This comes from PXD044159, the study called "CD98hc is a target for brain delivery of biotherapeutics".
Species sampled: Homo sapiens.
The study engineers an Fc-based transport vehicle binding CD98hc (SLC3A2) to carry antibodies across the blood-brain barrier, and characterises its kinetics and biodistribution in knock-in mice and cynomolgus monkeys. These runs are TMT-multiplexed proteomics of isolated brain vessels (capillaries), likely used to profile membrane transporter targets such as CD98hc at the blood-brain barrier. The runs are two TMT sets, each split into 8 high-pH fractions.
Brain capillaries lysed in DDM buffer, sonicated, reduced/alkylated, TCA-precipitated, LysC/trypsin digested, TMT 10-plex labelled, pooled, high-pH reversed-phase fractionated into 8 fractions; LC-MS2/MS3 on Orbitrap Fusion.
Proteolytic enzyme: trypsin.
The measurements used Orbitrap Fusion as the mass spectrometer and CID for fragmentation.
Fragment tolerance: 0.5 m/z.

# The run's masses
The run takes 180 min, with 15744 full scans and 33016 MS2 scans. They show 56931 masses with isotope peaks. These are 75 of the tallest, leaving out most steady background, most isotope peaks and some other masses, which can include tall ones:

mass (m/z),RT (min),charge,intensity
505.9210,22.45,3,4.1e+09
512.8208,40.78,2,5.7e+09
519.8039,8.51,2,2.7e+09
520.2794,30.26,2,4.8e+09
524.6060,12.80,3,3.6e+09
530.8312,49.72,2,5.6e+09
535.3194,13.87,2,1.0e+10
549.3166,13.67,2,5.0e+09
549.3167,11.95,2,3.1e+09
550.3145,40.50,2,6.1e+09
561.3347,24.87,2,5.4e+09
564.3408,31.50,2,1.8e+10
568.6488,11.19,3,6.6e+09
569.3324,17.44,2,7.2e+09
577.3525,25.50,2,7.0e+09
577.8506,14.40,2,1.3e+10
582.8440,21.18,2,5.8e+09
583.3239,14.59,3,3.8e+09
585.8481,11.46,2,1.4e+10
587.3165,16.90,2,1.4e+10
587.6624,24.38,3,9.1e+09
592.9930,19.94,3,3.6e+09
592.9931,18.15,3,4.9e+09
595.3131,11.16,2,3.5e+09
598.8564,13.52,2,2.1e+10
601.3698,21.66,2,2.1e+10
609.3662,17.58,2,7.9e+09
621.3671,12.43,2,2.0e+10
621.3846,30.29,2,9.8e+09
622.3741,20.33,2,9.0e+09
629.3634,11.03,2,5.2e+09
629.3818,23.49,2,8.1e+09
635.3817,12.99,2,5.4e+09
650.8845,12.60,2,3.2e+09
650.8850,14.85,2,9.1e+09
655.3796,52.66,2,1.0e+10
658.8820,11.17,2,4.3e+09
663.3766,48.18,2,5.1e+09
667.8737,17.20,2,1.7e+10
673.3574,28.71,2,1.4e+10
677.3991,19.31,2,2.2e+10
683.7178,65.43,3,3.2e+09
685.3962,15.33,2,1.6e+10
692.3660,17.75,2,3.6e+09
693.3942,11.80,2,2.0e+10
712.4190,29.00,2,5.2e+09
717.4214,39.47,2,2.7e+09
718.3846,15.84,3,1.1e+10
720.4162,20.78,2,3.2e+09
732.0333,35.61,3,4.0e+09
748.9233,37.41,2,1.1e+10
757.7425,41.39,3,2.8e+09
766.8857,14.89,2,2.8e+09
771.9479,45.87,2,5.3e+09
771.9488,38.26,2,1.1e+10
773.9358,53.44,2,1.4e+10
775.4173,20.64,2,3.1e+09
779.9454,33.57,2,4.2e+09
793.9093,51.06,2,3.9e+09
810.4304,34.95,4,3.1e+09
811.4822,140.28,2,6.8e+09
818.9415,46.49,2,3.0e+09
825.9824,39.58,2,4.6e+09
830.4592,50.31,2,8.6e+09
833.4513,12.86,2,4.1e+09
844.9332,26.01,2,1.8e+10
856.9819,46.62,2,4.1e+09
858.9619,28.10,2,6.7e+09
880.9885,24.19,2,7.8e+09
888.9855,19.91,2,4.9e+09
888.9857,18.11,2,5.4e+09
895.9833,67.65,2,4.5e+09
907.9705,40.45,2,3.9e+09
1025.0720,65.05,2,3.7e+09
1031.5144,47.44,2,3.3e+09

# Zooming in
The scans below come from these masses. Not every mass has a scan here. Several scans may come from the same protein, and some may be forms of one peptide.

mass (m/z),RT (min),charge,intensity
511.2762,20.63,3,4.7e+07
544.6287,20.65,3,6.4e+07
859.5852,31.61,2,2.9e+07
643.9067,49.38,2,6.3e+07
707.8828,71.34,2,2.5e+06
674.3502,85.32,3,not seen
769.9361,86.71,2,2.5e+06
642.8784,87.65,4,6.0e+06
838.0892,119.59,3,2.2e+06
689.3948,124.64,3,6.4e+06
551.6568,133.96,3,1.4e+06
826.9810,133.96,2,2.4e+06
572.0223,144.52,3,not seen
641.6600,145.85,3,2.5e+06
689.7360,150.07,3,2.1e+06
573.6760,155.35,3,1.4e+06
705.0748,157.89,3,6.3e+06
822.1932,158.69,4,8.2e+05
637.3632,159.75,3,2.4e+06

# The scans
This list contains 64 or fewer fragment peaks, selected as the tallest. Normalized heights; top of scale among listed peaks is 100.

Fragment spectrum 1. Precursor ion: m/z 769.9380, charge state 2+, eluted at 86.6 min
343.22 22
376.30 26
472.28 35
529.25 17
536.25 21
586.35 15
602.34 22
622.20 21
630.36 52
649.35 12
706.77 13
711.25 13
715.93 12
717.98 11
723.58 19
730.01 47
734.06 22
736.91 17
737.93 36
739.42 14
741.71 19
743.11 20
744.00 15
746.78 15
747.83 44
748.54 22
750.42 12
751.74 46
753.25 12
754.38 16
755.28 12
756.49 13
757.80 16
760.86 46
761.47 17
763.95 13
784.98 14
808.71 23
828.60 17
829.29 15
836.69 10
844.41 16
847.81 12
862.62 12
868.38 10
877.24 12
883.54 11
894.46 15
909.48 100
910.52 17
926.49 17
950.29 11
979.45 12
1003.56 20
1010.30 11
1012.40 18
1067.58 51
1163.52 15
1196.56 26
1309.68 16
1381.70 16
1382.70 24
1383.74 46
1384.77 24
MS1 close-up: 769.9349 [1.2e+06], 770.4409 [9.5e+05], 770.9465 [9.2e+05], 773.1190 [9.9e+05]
Interpretation: [TMT6plex]-LEGTPYLC[Carbamidomethyl]K[TMT6plex]
Estimated confidence: 0.99
Protein: Disco-interacting protein 2 homolog A (DIP2A, Q14689)
Fragment matches: b1 = 343.22; y1 = 376.30; b2 = 472.28; b3 = 529.25; y2 = 536.25; a4 = 602.34; b4 = 630.36; y3 = 649.35; parent-H2O²⁺ = 760.86; y5 = 909.48; y5 isotope = 910.52; b7 = 1003.56; y7 = 1067.58; b8 = 1163.52; y8 = 1196.56

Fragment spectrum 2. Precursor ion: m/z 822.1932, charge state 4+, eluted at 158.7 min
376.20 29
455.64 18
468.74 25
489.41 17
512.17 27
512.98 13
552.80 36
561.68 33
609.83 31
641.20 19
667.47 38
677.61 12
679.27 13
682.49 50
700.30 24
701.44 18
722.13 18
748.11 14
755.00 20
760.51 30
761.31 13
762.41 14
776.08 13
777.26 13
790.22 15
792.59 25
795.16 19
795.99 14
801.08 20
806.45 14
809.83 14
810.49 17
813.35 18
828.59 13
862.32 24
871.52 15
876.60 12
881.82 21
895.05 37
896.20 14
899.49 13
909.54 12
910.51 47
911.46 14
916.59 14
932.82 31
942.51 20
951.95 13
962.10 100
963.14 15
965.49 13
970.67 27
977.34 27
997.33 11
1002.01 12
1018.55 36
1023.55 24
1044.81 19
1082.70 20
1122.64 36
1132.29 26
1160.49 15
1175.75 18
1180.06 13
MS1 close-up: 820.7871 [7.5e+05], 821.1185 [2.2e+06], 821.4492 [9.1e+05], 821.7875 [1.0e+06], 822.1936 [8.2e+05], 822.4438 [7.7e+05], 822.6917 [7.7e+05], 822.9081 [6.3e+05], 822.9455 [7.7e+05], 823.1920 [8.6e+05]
Interpretation: [TMT6plex]-DLQNPIIVQLC[Carbamidomethyl]DQWDNPAPVQHVK[TMT6plex]
Estimated confidence: 0.99
Protein: Structural maintenance of chromosomes flexible hinge domain-containing protein 1 (SMCHD1, A6NHR9)
Fragment matches: y1 = 376.20; y6²⁺ = 468.74; y8²⁺ = 552.80; y9²⁺ = 609.83; y10²⁺ = 667.47; b4 = 700.30; y11²⁺ = 760.51; y13²⁺ = 881.82; b6 = 910.51; b6 isotope = 911.46; y14²⁺ = 962.10; y15²⁺ = 1018.55; b7 = 1023.55; y16²⁺ or b16-H2O²⁺ = 1082.70; b8 = 1122.64; y17²⁺ = 1132.29; b18²⁺ = 1175.75

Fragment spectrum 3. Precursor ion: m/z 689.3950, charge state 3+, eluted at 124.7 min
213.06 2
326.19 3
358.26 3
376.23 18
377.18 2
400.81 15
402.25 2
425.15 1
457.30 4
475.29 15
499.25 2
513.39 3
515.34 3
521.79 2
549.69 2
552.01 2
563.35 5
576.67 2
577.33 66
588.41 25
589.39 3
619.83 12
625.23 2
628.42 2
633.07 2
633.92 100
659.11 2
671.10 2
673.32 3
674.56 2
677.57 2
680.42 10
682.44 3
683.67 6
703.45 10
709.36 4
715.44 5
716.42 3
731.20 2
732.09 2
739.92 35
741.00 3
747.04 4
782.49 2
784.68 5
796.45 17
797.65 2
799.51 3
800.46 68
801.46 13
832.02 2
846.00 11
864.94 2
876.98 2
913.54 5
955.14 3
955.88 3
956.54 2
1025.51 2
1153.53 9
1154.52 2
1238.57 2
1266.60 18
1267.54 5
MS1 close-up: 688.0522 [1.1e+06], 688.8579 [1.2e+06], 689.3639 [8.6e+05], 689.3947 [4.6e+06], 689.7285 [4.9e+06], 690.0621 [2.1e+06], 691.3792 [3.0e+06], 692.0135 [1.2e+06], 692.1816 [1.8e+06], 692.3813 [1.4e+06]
Interpretation: [TMT6plex]-REAEYFQLPDLVK[TMT6plex]
Estimated confidence: 0.99
Protein: BTB/POZ domain-containing protein KCTD16 (KCTD16, Q68DU8)
Fragment matches: y1 = 376.23; y1 isotope = 377.18; y5²⁺ = 400.81; y2 = 475.29; b6²⁺ = 513.39; b2 = 515.34; b7²⁺ = 577.33; y3 = 588.41; y3 isotope = 589.39; b8²⁺ = 633.92; b9-H2O²⁺ = 673.32; b9²⁺ = 682.44; y4 = 703.45; b4 = 715.44; b4 isotope = 716.42; b10²⁺ = 739.92; y5-H2O = 782.49; b11²⁺ = 796.45; y5 = 800.46; y5 isotope = 801.46; b12²⁺ = 846.00; y6 = 913.54; b6 = 1025.51; b7 = 1153.53; b7 isotope = 1154.52; b8 = 1266.60; b8 isotope = 1267.54

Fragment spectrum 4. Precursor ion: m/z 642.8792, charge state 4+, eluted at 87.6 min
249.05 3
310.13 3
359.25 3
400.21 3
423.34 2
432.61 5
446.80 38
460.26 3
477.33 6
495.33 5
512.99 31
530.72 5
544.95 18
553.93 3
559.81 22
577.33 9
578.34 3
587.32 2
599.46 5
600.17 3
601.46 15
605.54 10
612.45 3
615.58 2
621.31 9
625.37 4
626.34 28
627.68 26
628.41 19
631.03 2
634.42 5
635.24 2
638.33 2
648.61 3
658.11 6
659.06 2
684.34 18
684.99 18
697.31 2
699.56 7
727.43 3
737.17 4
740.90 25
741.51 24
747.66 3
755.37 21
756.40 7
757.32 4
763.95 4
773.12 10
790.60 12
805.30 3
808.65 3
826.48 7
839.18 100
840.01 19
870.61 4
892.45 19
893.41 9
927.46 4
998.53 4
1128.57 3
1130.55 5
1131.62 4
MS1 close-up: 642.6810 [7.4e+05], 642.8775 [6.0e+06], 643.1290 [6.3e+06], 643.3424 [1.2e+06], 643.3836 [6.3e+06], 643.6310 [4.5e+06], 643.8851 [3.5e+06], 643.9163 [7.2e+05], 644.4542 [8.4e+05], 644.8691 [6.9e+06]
Interpretation: no reliable match

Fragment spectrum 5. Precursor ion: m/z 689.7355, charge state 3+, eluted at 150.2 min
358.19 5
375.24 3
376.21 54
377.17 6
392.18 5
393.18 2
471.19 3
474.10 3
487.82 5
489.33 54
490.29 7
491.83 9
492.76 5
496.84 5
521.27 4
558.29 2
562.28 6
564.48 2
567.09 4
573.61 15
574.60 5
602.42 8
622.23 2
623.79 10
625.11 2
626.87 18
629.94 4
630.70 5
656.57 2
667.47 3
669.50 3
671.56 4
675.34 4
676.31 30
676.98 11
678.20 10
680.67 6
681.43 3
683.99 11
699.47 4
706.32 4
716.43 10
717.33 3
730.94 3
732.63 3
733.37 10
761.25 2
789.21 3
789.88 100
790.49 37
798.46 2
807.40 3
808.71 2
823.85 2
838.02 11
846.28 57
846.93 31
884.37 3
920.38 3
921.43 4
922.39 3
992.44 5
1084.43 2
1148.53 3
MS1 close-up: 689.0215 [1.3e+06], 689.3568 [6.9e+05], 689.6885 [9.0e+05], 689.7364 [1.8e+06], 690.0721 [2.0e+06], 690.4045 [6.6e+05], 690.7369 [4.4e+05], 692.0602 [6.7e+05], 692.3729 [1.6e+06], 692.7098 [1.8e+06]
Interpretation: [TMT6plex]-QPPPETIMEVNLLK[TMT6plex]
Estimated confidence: 0.99
Protein: Disks large homolog 3 (DLG3, Q92796)
Fragment matches: y1 = 376.21; y1 isotope = 377.17; y2 = 489.33; y2 isotope = 490.29; b7²⁺ = 496.84; b8²⁺ = 562.28; y3 = 602.42; b9²⁺ = 626.87; b10²⁺ = 676.31; parent-H2O³⁺ = 683.99; y4-NH3 = 699.47; y4 = 716.43; y4 isotope = 717.33; b11²⁺ = 733.37; b12²⁺ = 789.88; b13²⁺ = 846.28; b7 = 992.44

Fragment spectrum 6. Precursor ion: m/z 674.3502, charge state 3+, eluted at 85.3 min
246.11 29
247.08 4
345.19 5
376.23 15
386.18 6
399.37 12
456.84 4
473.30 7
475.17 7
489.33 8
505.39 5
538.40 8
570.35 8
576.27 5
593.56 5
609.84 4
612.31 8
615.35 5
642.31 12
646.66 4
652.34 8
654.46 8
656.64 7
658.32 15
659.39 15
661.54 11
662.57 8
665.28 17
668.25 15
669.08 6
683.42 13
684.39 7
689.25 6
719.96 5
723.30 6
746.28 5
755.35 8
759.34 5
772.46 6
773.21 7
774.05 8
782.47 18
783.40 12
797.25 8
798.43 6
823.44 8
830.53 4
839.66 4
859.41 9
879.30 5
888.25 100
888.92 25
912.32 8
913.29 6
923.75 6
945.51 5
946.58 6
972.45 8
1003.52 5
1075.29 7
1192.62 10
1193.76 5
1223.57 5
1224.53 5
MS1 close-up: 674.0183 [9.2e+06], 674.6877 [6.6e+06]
Interpretation: [TMT6plex]-LVGAIVYYDGQHNDAR with an M+1 precursor
Estimated confidence: 0.90
Protein: Glycerol-3-phosphate dehydrogenase, mitochondrial (GPD2, P43304)
Fragment matches: y2 = 246.11; y7²⁺ = 399.37; y8²⁺ = 456.84; y4 = 475.17; y9²⁺ = 538.40; b4 = 570.35; y5 or b9²⁺ = 612.31; parent-H2O³⁺ = 668.25; b5 = 683.42; b5 isotope = 684.39; y6-NH3 = 723.30; b6 = 782.47; y7 = 797.25; b14²⁺ = 888.25; y8 = 912.32; b7 = 945.51; b9 = 1223.57; b9 isotope = 1224.53

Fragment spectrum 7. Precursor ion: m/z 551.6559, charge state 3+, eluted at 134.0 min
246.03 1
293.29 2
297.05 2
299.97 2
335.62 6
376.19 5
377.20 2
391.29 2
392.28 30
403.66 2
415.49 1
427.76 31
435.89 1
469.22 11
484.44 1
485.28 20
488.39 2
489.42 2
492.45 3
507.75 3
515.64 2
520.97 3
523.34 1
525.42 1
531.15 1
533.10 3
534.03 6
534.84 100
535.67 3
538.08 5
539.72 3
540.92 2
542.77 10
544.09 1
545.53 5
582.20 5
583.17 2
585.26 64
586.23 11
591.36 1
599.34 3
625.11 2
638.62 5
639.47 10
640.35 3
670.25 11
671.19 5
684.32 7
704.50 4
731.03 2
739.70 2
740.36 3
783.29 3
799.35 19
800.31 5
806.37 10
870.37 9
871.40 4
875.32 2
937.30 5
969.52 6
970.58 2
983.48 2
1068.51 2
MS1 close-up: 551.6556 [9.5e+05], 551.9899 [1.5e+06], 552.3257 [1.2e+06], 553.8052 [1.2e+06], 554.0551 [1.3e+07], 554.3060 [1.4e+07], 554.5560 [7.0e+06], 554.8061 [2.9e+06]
Interpretation: [TMT6plex]-ALNAALADVPELAR
Estimated confidence: 0.99
Protein: 1,4-alpha-glucan-branching enzyme (GBE1, Q04446)
Fragment matches: b6²⁺ = 392.28; b7²⁺ = 427.76; b8²⁺ = 485.28; y9²⁺ = 492.45; b9²⁺ = 534.84; b4-NH3 = 582.20; y5 = 585.26; y5 isotope = 586.23; b4 = 599.34; b5 = 670.25; b5 isotope = 671.19; y6 = 684.32; b12²⁺ = 704.50; b6 = 783.29; y7 = 799.35; y7 isotope = 800.31; y8 = 870.37; y8 isotope = 871.40; b8 = 969.52; b8 isotope = 970.58; y9 = 983.48; b9 = 1068.51

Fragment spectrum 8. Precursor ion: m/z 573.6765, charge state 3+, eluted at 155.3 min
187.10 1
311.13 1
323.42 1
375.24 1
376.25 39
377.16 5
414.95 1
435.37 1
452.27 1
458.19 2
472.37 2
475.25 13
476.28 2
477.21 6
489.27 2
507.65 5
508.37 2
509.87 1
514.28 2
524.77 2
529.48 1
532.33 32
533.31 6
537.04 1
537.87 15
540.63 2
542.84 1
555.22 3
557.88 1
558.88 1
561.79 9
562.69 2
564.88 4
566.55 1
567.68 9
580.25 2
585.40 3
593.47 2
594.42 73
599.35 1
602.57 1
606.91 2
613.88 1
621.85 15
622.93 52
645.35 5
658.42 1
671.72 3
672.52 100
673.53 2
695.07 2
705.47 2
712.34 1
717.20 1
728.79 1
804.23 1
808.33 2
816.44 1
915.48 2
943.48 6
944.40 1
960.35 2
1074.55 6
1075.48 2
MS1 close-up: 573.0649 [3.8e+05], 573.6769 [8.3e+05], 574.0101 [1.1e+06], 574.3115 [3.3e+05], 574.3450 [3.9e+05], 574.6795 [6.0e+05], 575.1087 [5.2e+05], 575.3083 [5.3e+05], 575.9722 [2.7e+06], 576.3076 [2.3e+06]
Interpretation: [TMT6plex]-LLAETADMIGVK[TMT6plex]
Estimated confidence: 0.90
Protein: Calcium-binding protein 1 (CABP1, Q9NZU7)
Fragment matches: y1 = 376.25; y1 isotope = 377.16; y2-NH3 = 458.19; b7²⁺ = 472.37; y2 = 475.25; y2 isotope = 476.28; y3 = 532.33; y3 isotope = 533.31; b8²⁺ = 537.87; parent-H2O³⁺ = 567.68; b9-H2O²⁺ = 585.40; b9²⁺ = 594.42; b10²⁺ = 622.93; y4 = 645.35; b11²⁺ = 672.52; b7 = 943.48; b7 isotope = 944.40; b8 = 1074.55; b8 isotope = 1075.48

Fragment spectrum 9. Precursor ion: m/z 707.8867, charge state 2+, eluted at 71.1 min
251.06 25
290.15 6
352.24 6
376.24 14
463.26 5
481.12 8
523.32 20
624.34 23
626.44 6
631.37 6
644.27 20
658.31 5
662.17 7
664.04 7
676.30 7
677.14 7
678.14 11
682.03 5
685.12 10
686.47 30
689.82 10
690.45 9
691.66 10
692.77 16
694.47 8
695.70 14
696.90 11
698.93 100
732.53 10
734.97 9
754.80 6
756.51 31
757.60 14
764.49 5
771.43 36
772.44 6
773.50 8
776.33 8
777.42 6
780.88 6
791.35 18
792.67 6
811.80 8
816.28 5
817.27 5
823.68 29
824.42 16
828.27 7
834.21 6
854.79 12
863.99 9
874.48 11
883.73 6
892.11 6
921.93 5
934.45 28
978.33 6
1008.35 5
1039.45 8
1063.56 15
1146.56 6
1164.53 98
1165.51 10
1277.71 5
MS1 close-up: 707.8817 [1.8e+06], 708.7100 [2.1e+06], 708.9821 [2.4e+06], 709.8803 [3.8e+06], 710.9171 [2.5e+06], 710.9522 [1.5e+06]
Interpretation: HLTEYFTFK[TMT6plex]
Estimated confidence: 0.90
Protein: Protein phosphatase 3 catalytic subunit alpha (PPP3CA, Q08209) (or a close relative)
Fragment matches: b2 = 251.06; b3 = 352.24; y1 = 376.24; b4-H2O = 463.26; b4 = 481.12; y2 = 523.32; y3 = 624.34; b5 = 644.27; parent-H2O²⁺ = 698.93; y4 = 771.43; y4 isotope = 772.44; b6 = 791.35; y5 = 934.45; b8 = 1039.45; y6 = 1063.56; y7-H2O = 1146.56; y7 = 1164.53; y7 isotope = 1165.51; y8 = 1277.71

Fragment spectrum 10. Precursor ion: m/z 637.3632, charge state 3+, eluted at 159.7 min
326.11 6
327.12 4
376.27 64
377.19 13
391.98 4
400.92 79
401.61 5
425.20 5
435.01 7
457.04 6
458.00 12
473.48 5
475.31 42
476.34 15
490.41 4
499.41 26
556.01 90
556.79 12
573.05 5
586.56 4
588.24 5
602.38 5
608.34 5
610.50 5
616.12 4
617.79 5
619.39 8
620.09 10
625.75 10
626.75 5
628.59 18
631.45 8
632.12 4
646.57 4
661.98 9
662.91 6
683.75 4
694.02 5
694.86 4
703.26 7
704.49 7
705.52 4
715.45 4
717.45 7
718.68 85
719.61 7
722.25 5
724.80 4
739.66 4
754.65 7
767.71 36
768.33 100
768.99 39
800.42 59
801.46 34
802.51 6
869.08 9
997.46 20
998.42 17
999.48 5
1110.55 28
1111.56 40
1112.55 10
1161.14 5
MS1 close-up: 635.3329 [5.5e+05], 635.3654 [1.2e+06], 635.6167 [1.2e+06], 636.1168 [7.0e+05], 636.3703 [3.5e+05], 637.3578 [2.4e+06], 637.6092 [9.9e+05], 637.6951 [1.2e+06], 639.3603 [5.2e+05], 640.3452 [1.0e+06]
Compared with scan 3, the neutral mass is about 156.10 Da lighter. Recurring here: that scan's y1, y2, y5 and y5²⁺. Shifted by that mass, divided by the ion's charge: that scan's b7 to 997.46 (b6 here), b7²⁺ to 499.41 (b6²⁺ here), b8 to 1110.55 (b7 here), b8²⁺ to 556.01 (b7²⁺ here), b10²⁺ to 661.98 (b9²⁺ here).
Interpretation: [TMT6plex]-EAEYFQLPDLVK[TMT6plex]
Estimated confidence: 0.99
Protein: BTB/POZ domain-containing protein KCTD16 (KCTD16, Q68DU8)
Fragment matches: y1 = 376.27; y1 isotope = 377.19; y5²⁺ = 400.92; y2 = 475.31; y2 isotope = 476.34; b6²⁺ = 499.41; b7²⁺ = 556.01; b9²⁺ = 661.98; b10²⁺ = 718.68; b4 = 722.25; b11²⁺ = 768.33; y5 = 800.42; y5 isotope = 801.46; b6 = 997.46; b7 = 1110.55

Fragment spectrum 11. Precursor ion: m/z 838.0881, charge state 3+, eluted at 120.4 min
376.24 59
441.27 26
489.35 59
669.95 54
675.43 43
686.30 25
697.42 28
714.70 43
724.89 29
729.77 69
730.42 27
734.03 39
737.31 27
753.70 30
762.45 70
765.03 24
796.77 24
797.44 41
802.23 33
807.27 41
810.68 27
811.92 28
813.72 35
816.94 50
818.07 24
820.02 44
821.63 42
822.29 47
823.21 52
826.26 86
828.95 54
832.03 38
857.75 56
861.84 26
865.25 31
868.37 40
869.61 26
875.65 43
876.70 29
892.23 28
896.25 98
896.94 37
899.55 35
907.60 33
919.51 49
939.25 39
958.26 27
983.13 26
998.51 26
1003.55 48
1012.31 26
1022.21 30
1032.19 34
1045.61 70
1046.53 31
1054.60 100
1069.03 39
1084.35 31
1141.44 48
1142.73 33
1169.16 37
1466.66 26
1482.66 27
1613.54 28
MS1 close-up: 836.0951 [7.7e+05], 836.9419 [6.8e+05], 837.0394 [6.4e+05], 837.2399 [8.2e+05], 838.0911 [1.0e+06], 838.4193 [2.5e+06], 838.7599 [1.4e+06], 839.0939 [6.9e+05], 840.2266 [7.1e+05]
Interpretation: [TMT6plex]-TFYVQADSPEDMHSWIK[TMT6plex]
Estimated confidence: 0.99
Protein: Pleckstrin homology domain-containing family A member 2 (PLEKHA2, Q9HB19)
Fragment matches: y1 = 376.24; y2 = 489.35; y3 = 675.43; y9²⁺ = 686.30; y10²⁺ = 729.77; y4 = 762.45; b12²⁺ = 807.27; y12²⁺ = 823.21; parent-H2O³⁺ = 832.03; b5 = 868.37; y5 = 899.55; b14²⁺ = 919.51; b15²⁺ = 1012.31; b7 = 1054.60; b16²⁺ = 1069.03; b11 = 1482.66

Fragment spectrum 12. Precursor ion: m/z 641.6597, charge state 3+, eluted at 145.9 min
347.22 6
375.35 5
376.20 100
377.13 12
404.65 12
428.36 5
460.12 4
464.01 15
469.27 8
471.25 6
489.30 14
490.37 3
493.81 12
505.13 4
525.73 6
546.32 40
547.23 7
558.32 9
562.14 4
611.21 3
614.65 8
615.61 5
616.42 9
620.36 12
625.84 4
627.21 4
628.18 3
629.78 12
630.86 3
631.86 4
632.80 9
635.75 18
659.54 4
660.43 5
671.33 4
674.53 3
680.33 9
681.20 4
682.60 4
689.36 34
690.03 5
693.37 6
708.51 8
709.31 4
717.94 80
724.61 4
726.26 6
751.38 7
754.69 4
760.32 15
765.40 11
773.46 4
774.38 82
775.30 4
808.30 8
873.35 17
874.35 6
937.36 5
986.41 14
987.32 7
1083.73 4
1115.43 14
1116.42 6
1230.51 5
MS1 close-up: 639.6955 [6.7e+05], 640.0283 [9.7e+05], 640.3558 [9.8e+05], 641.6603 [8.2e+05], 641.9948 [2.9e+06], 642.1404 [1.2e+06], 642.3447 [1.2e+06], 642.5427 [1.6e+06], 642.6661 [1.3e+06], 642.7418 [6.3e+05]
Interpretation: [TMT6plex]-DMYSFLEDM[Oxidation]GLK[TMT6plex]
Estimated confidence: 0.99
Protein: Alpha-2-macroglobulin (A2M, P01023)
Fragment matches: y4²⁺ = 347.22; y1 = 376.20; y1 isotope = 377.13; y5²⁺ = 404.65; y6²⁺ = 469.27; y2-H2O = 471.25; y2 = 489.30; y2 isotope = 490.37; b6²⁺ = 493.81; y7²⁺ = 525.73; y3 = 546.32; y3 isotope = 547.23; b7²⁺ = 558.32; a3 = 611.21; parent-H2O³⁺ = 635.75; b9-H2O²⁺ = 680.33; b9²⁺ = 689.36; y4 = 693.37; b10²⁺ = 717.94; b4 = 726.26; b11-H2O²⁺ = 765.40; b11²⁺ = 774.38; y5 = 808.30; b5 = 873.35; b5 isotope = 874.35; y6 = 937.36; b6 = 986.41; b6 isotope = 987.32; b7 = 1115.43; b7 isotope = 1116.42; b8 = 1230.51

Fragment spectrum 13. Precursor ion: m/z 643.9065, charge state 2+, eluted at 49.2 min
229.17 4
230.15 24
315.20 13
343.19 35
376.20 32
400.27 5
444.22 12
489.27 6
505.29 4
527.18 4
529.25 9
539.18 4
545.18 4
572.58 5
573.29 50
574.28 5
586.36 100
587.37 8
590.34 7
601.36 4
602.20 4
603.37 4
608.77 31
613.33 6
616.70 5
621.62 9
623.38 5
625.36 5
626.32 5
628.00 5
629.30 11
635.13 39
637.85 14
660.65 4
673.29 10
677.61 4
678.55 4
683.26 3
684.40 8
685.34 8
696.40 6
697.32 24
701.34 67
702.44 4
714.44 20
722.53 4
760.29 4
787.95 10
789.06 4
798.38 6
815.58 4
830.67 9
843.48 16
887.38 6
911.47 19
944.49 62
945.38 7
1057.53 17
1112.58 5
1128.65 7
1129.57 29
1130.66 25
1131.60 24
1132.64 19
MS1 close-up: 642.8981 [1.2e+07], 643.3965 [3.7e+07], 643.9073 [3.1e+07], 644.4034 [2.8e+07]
Interpretation: [TMT6plex]-ITEQPLK[TMT6plex]
Estimated confidence: 0.99
Protein: Ermin (ERMN, Q8TAM6)
Fragment matches: a1 = 315.20; b1 = 343.19; y1 = 376.20; b2 = 444.22; y2 = 489.27; b3 = 573.29; b3 isotope = 574.28; y3 = 586.36; y3 isotope = 587.37; parent-H2O²⁺ = 635.13; b4-H2O = 683.26; b4-NH3 = 684.40; y4-H2O = 696.40; y4-NH3 = 697.32; b4 = 701.34; b4 isotope = 702.44; y4 = 714.44; b5 = 798.38; y5 = 843.48; b6 = 911.47; y6 = 944.49; y6 isotope = 945.38

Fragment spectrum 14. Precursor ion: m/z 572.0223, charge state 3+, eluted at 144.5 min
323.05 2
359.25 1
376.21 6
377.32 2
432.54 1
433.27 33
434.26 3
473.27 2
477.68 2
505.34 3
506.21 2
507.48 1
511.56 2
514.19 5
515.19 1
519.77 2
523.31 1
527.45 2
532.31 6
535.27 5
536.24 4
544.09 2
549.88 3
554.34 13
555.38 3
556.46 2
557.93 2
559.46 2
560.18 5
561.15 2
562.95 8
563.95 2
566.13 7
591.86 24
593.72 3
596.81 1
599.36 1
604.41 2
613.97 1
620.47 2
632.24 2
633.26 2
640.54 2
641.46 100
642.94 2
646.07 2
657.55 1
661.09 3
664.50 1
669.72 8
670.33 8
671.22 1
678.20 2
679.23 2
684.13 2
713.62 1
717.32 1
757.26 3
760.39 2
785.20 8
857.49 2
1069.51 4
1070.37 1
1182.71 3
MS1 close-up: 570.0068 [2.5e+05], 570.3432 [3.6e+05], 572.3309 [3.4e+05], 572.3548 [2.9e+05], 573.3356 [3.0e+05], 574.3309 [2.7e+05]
Interpretation: [TMT6plex]-LIEVNGVDLVGK[TMT6plex]
Estimated confidence: 0.99
Protein: Partitioning defective 3 homolog (PARD3, Q8TEW0)
Fragment matches: y1 = 376.21; y1 isotope = 377.32; y2 = 433.27; y2 isotope = 434.26; b7²⁺ = 477.68; y3 = 532.31; b8²⁺ = 535.27; b9²⁺ = 591.86; b10²⁺ = 641.46; b11²⁺ = 670.33; b8 = 1069.51; b8 isotope = 1070.37; b9 = 1182.71

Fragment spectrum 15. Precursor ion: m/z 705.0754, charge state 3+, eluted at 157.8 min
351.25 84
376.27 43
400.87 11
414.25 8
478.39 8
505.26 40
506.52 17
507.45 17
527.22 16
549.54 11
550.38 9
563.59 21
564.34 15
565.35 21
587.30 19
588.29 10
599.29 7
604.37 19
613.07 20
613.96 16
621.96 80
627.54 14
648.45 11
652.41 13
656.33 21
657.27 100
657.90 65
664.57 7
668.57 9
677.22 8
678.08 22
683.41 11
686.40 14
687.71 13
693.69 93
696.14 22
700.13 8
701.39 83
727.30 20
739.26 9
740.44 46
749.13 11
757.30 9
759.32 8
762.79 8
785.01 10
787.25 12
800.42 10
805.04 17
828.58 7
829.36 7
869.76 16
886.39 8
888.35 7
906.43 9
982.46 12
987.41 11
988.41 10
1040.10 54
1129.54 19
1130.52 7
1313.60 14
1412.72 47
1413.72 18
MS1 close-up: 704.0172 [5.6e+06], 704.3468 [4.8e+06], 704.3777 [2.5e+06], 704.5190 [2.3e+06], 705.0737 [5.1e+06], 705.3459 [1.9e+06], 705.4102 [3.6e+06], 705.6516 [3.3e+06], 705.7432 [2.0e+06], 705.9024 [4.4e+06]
Interpretation: VSVQLEASPAFLAVPVEK[TMT6plex]
Estimated confidence: 0.99
Protein: Alpha-2-macroglobulin (A2M, P01023)
Fragment matches: y4²⁺ = 351.25; y1 = 376.27; y5²⁺ = 400.87; b4 = 414.25; y2 = 505.26; b5 = 527.22; b11²⁺ = 565.35; y3-NH3 = 587.30; y3-NH3 isotope = 588.29; y3 = 604.37; b12²⁺ = 621.96; b13-H2O²⁺ = 648.45; b6 = 656.33; b13²⁺ = 657.27; y4-H2O = 683.41; y11²⁺ = 693.69; y4 = 701.39; b7 = 727.30; y13-H2O²⁺ = 785.01; y5 = 800.42; b16²⁺ = 805.04; b17²⁺ = 869.76; b10 = 982.46; b11 = 1129.54; b11 isotope = 1130.52; b13 = 1313.60; b14 = 1412.72; b14 isotope = 1413.72

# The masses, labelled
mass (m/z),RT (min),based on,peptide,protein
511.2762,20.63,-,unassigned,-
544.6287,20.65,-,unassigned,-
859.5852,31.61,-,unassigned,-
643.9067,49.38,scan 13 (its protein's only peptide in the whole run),[TMT6plex]-ITEQPLK[TMT6plex],ERMN (rests on one peptide)
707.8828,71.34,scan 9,HLTEYFTFK[TMT6plex],PPP3CA (or a close relative)
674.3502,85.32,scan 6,[TMT6plex]-LVGAIVYYDGQHNDAR with an M+1 precursor,GPD2
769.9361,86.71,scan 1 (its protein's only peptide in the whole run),[TMT6plex]-LEGTPYLC[Carbamidomethyl]K[TMT6plex],DIP2A (rests on one peptide)
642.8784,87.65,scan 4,unassigned,-
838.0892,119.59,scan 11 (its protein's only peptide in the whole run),[TMT6plex]-TFYVQADSPEDMHSWIK[TMT6plex],PLEKHA2 (rests on one peptide)
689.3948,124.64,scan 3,[TMT6plex]-REAEYFQLPDLVK[TMT6plex],KCTD16
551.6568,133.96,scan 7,[TMT6plex]-ALNAALADVPELAR,GBE1
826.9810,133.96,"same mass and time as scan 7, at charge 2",[TMT6plex]-ALNAALADVPELAR,GBE1
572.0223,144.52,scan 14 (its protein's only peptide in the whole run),[TMT6plex]-LIEVNGVDLVGK[TMT6plex],PARD3 (rests on one peptide)
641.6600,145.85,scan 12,[TMT6plex]-DMYSFLEDM[Oxidation]GLK[TMT6plex],A2M
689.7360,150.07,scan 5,[TMT6plex]-QPPPETIMEVNLLK[TMT6plex],DLG3
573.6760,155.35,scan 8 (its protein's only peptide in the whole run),[TMT6plex]-LLAETADMIGVK[TMT6plex],CABP1 (rests on one peptide)
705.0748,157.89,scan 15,VSVQLEASPAFLAVPVEK[TMT6plex],A2M
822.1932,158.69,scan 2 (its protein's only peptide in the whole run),[TMT6plex]-DLQNPIIVQLC[Carbamidomethyl]DQWDNPAPVQHVK[TMT6plex],SMCHD1 (rests on one peptide)
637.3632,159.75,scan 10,[TMT6plex]-EAEYFQLPDLVK[TMT6plex],KCTD16

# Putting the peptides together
- Scans 3 and 10: 2 peptides of BTB/POZ domain-containing protein KCTD16 (KCTD16, Q68DU8). These scans cover residues 108-120 of its 428 residues.
- Scans 12 and 15: 2 peptides of Alpha-2-macroglobulin (A2M, P01023). These scans cover residues 665-676 and 824-841 of its 1474 residues.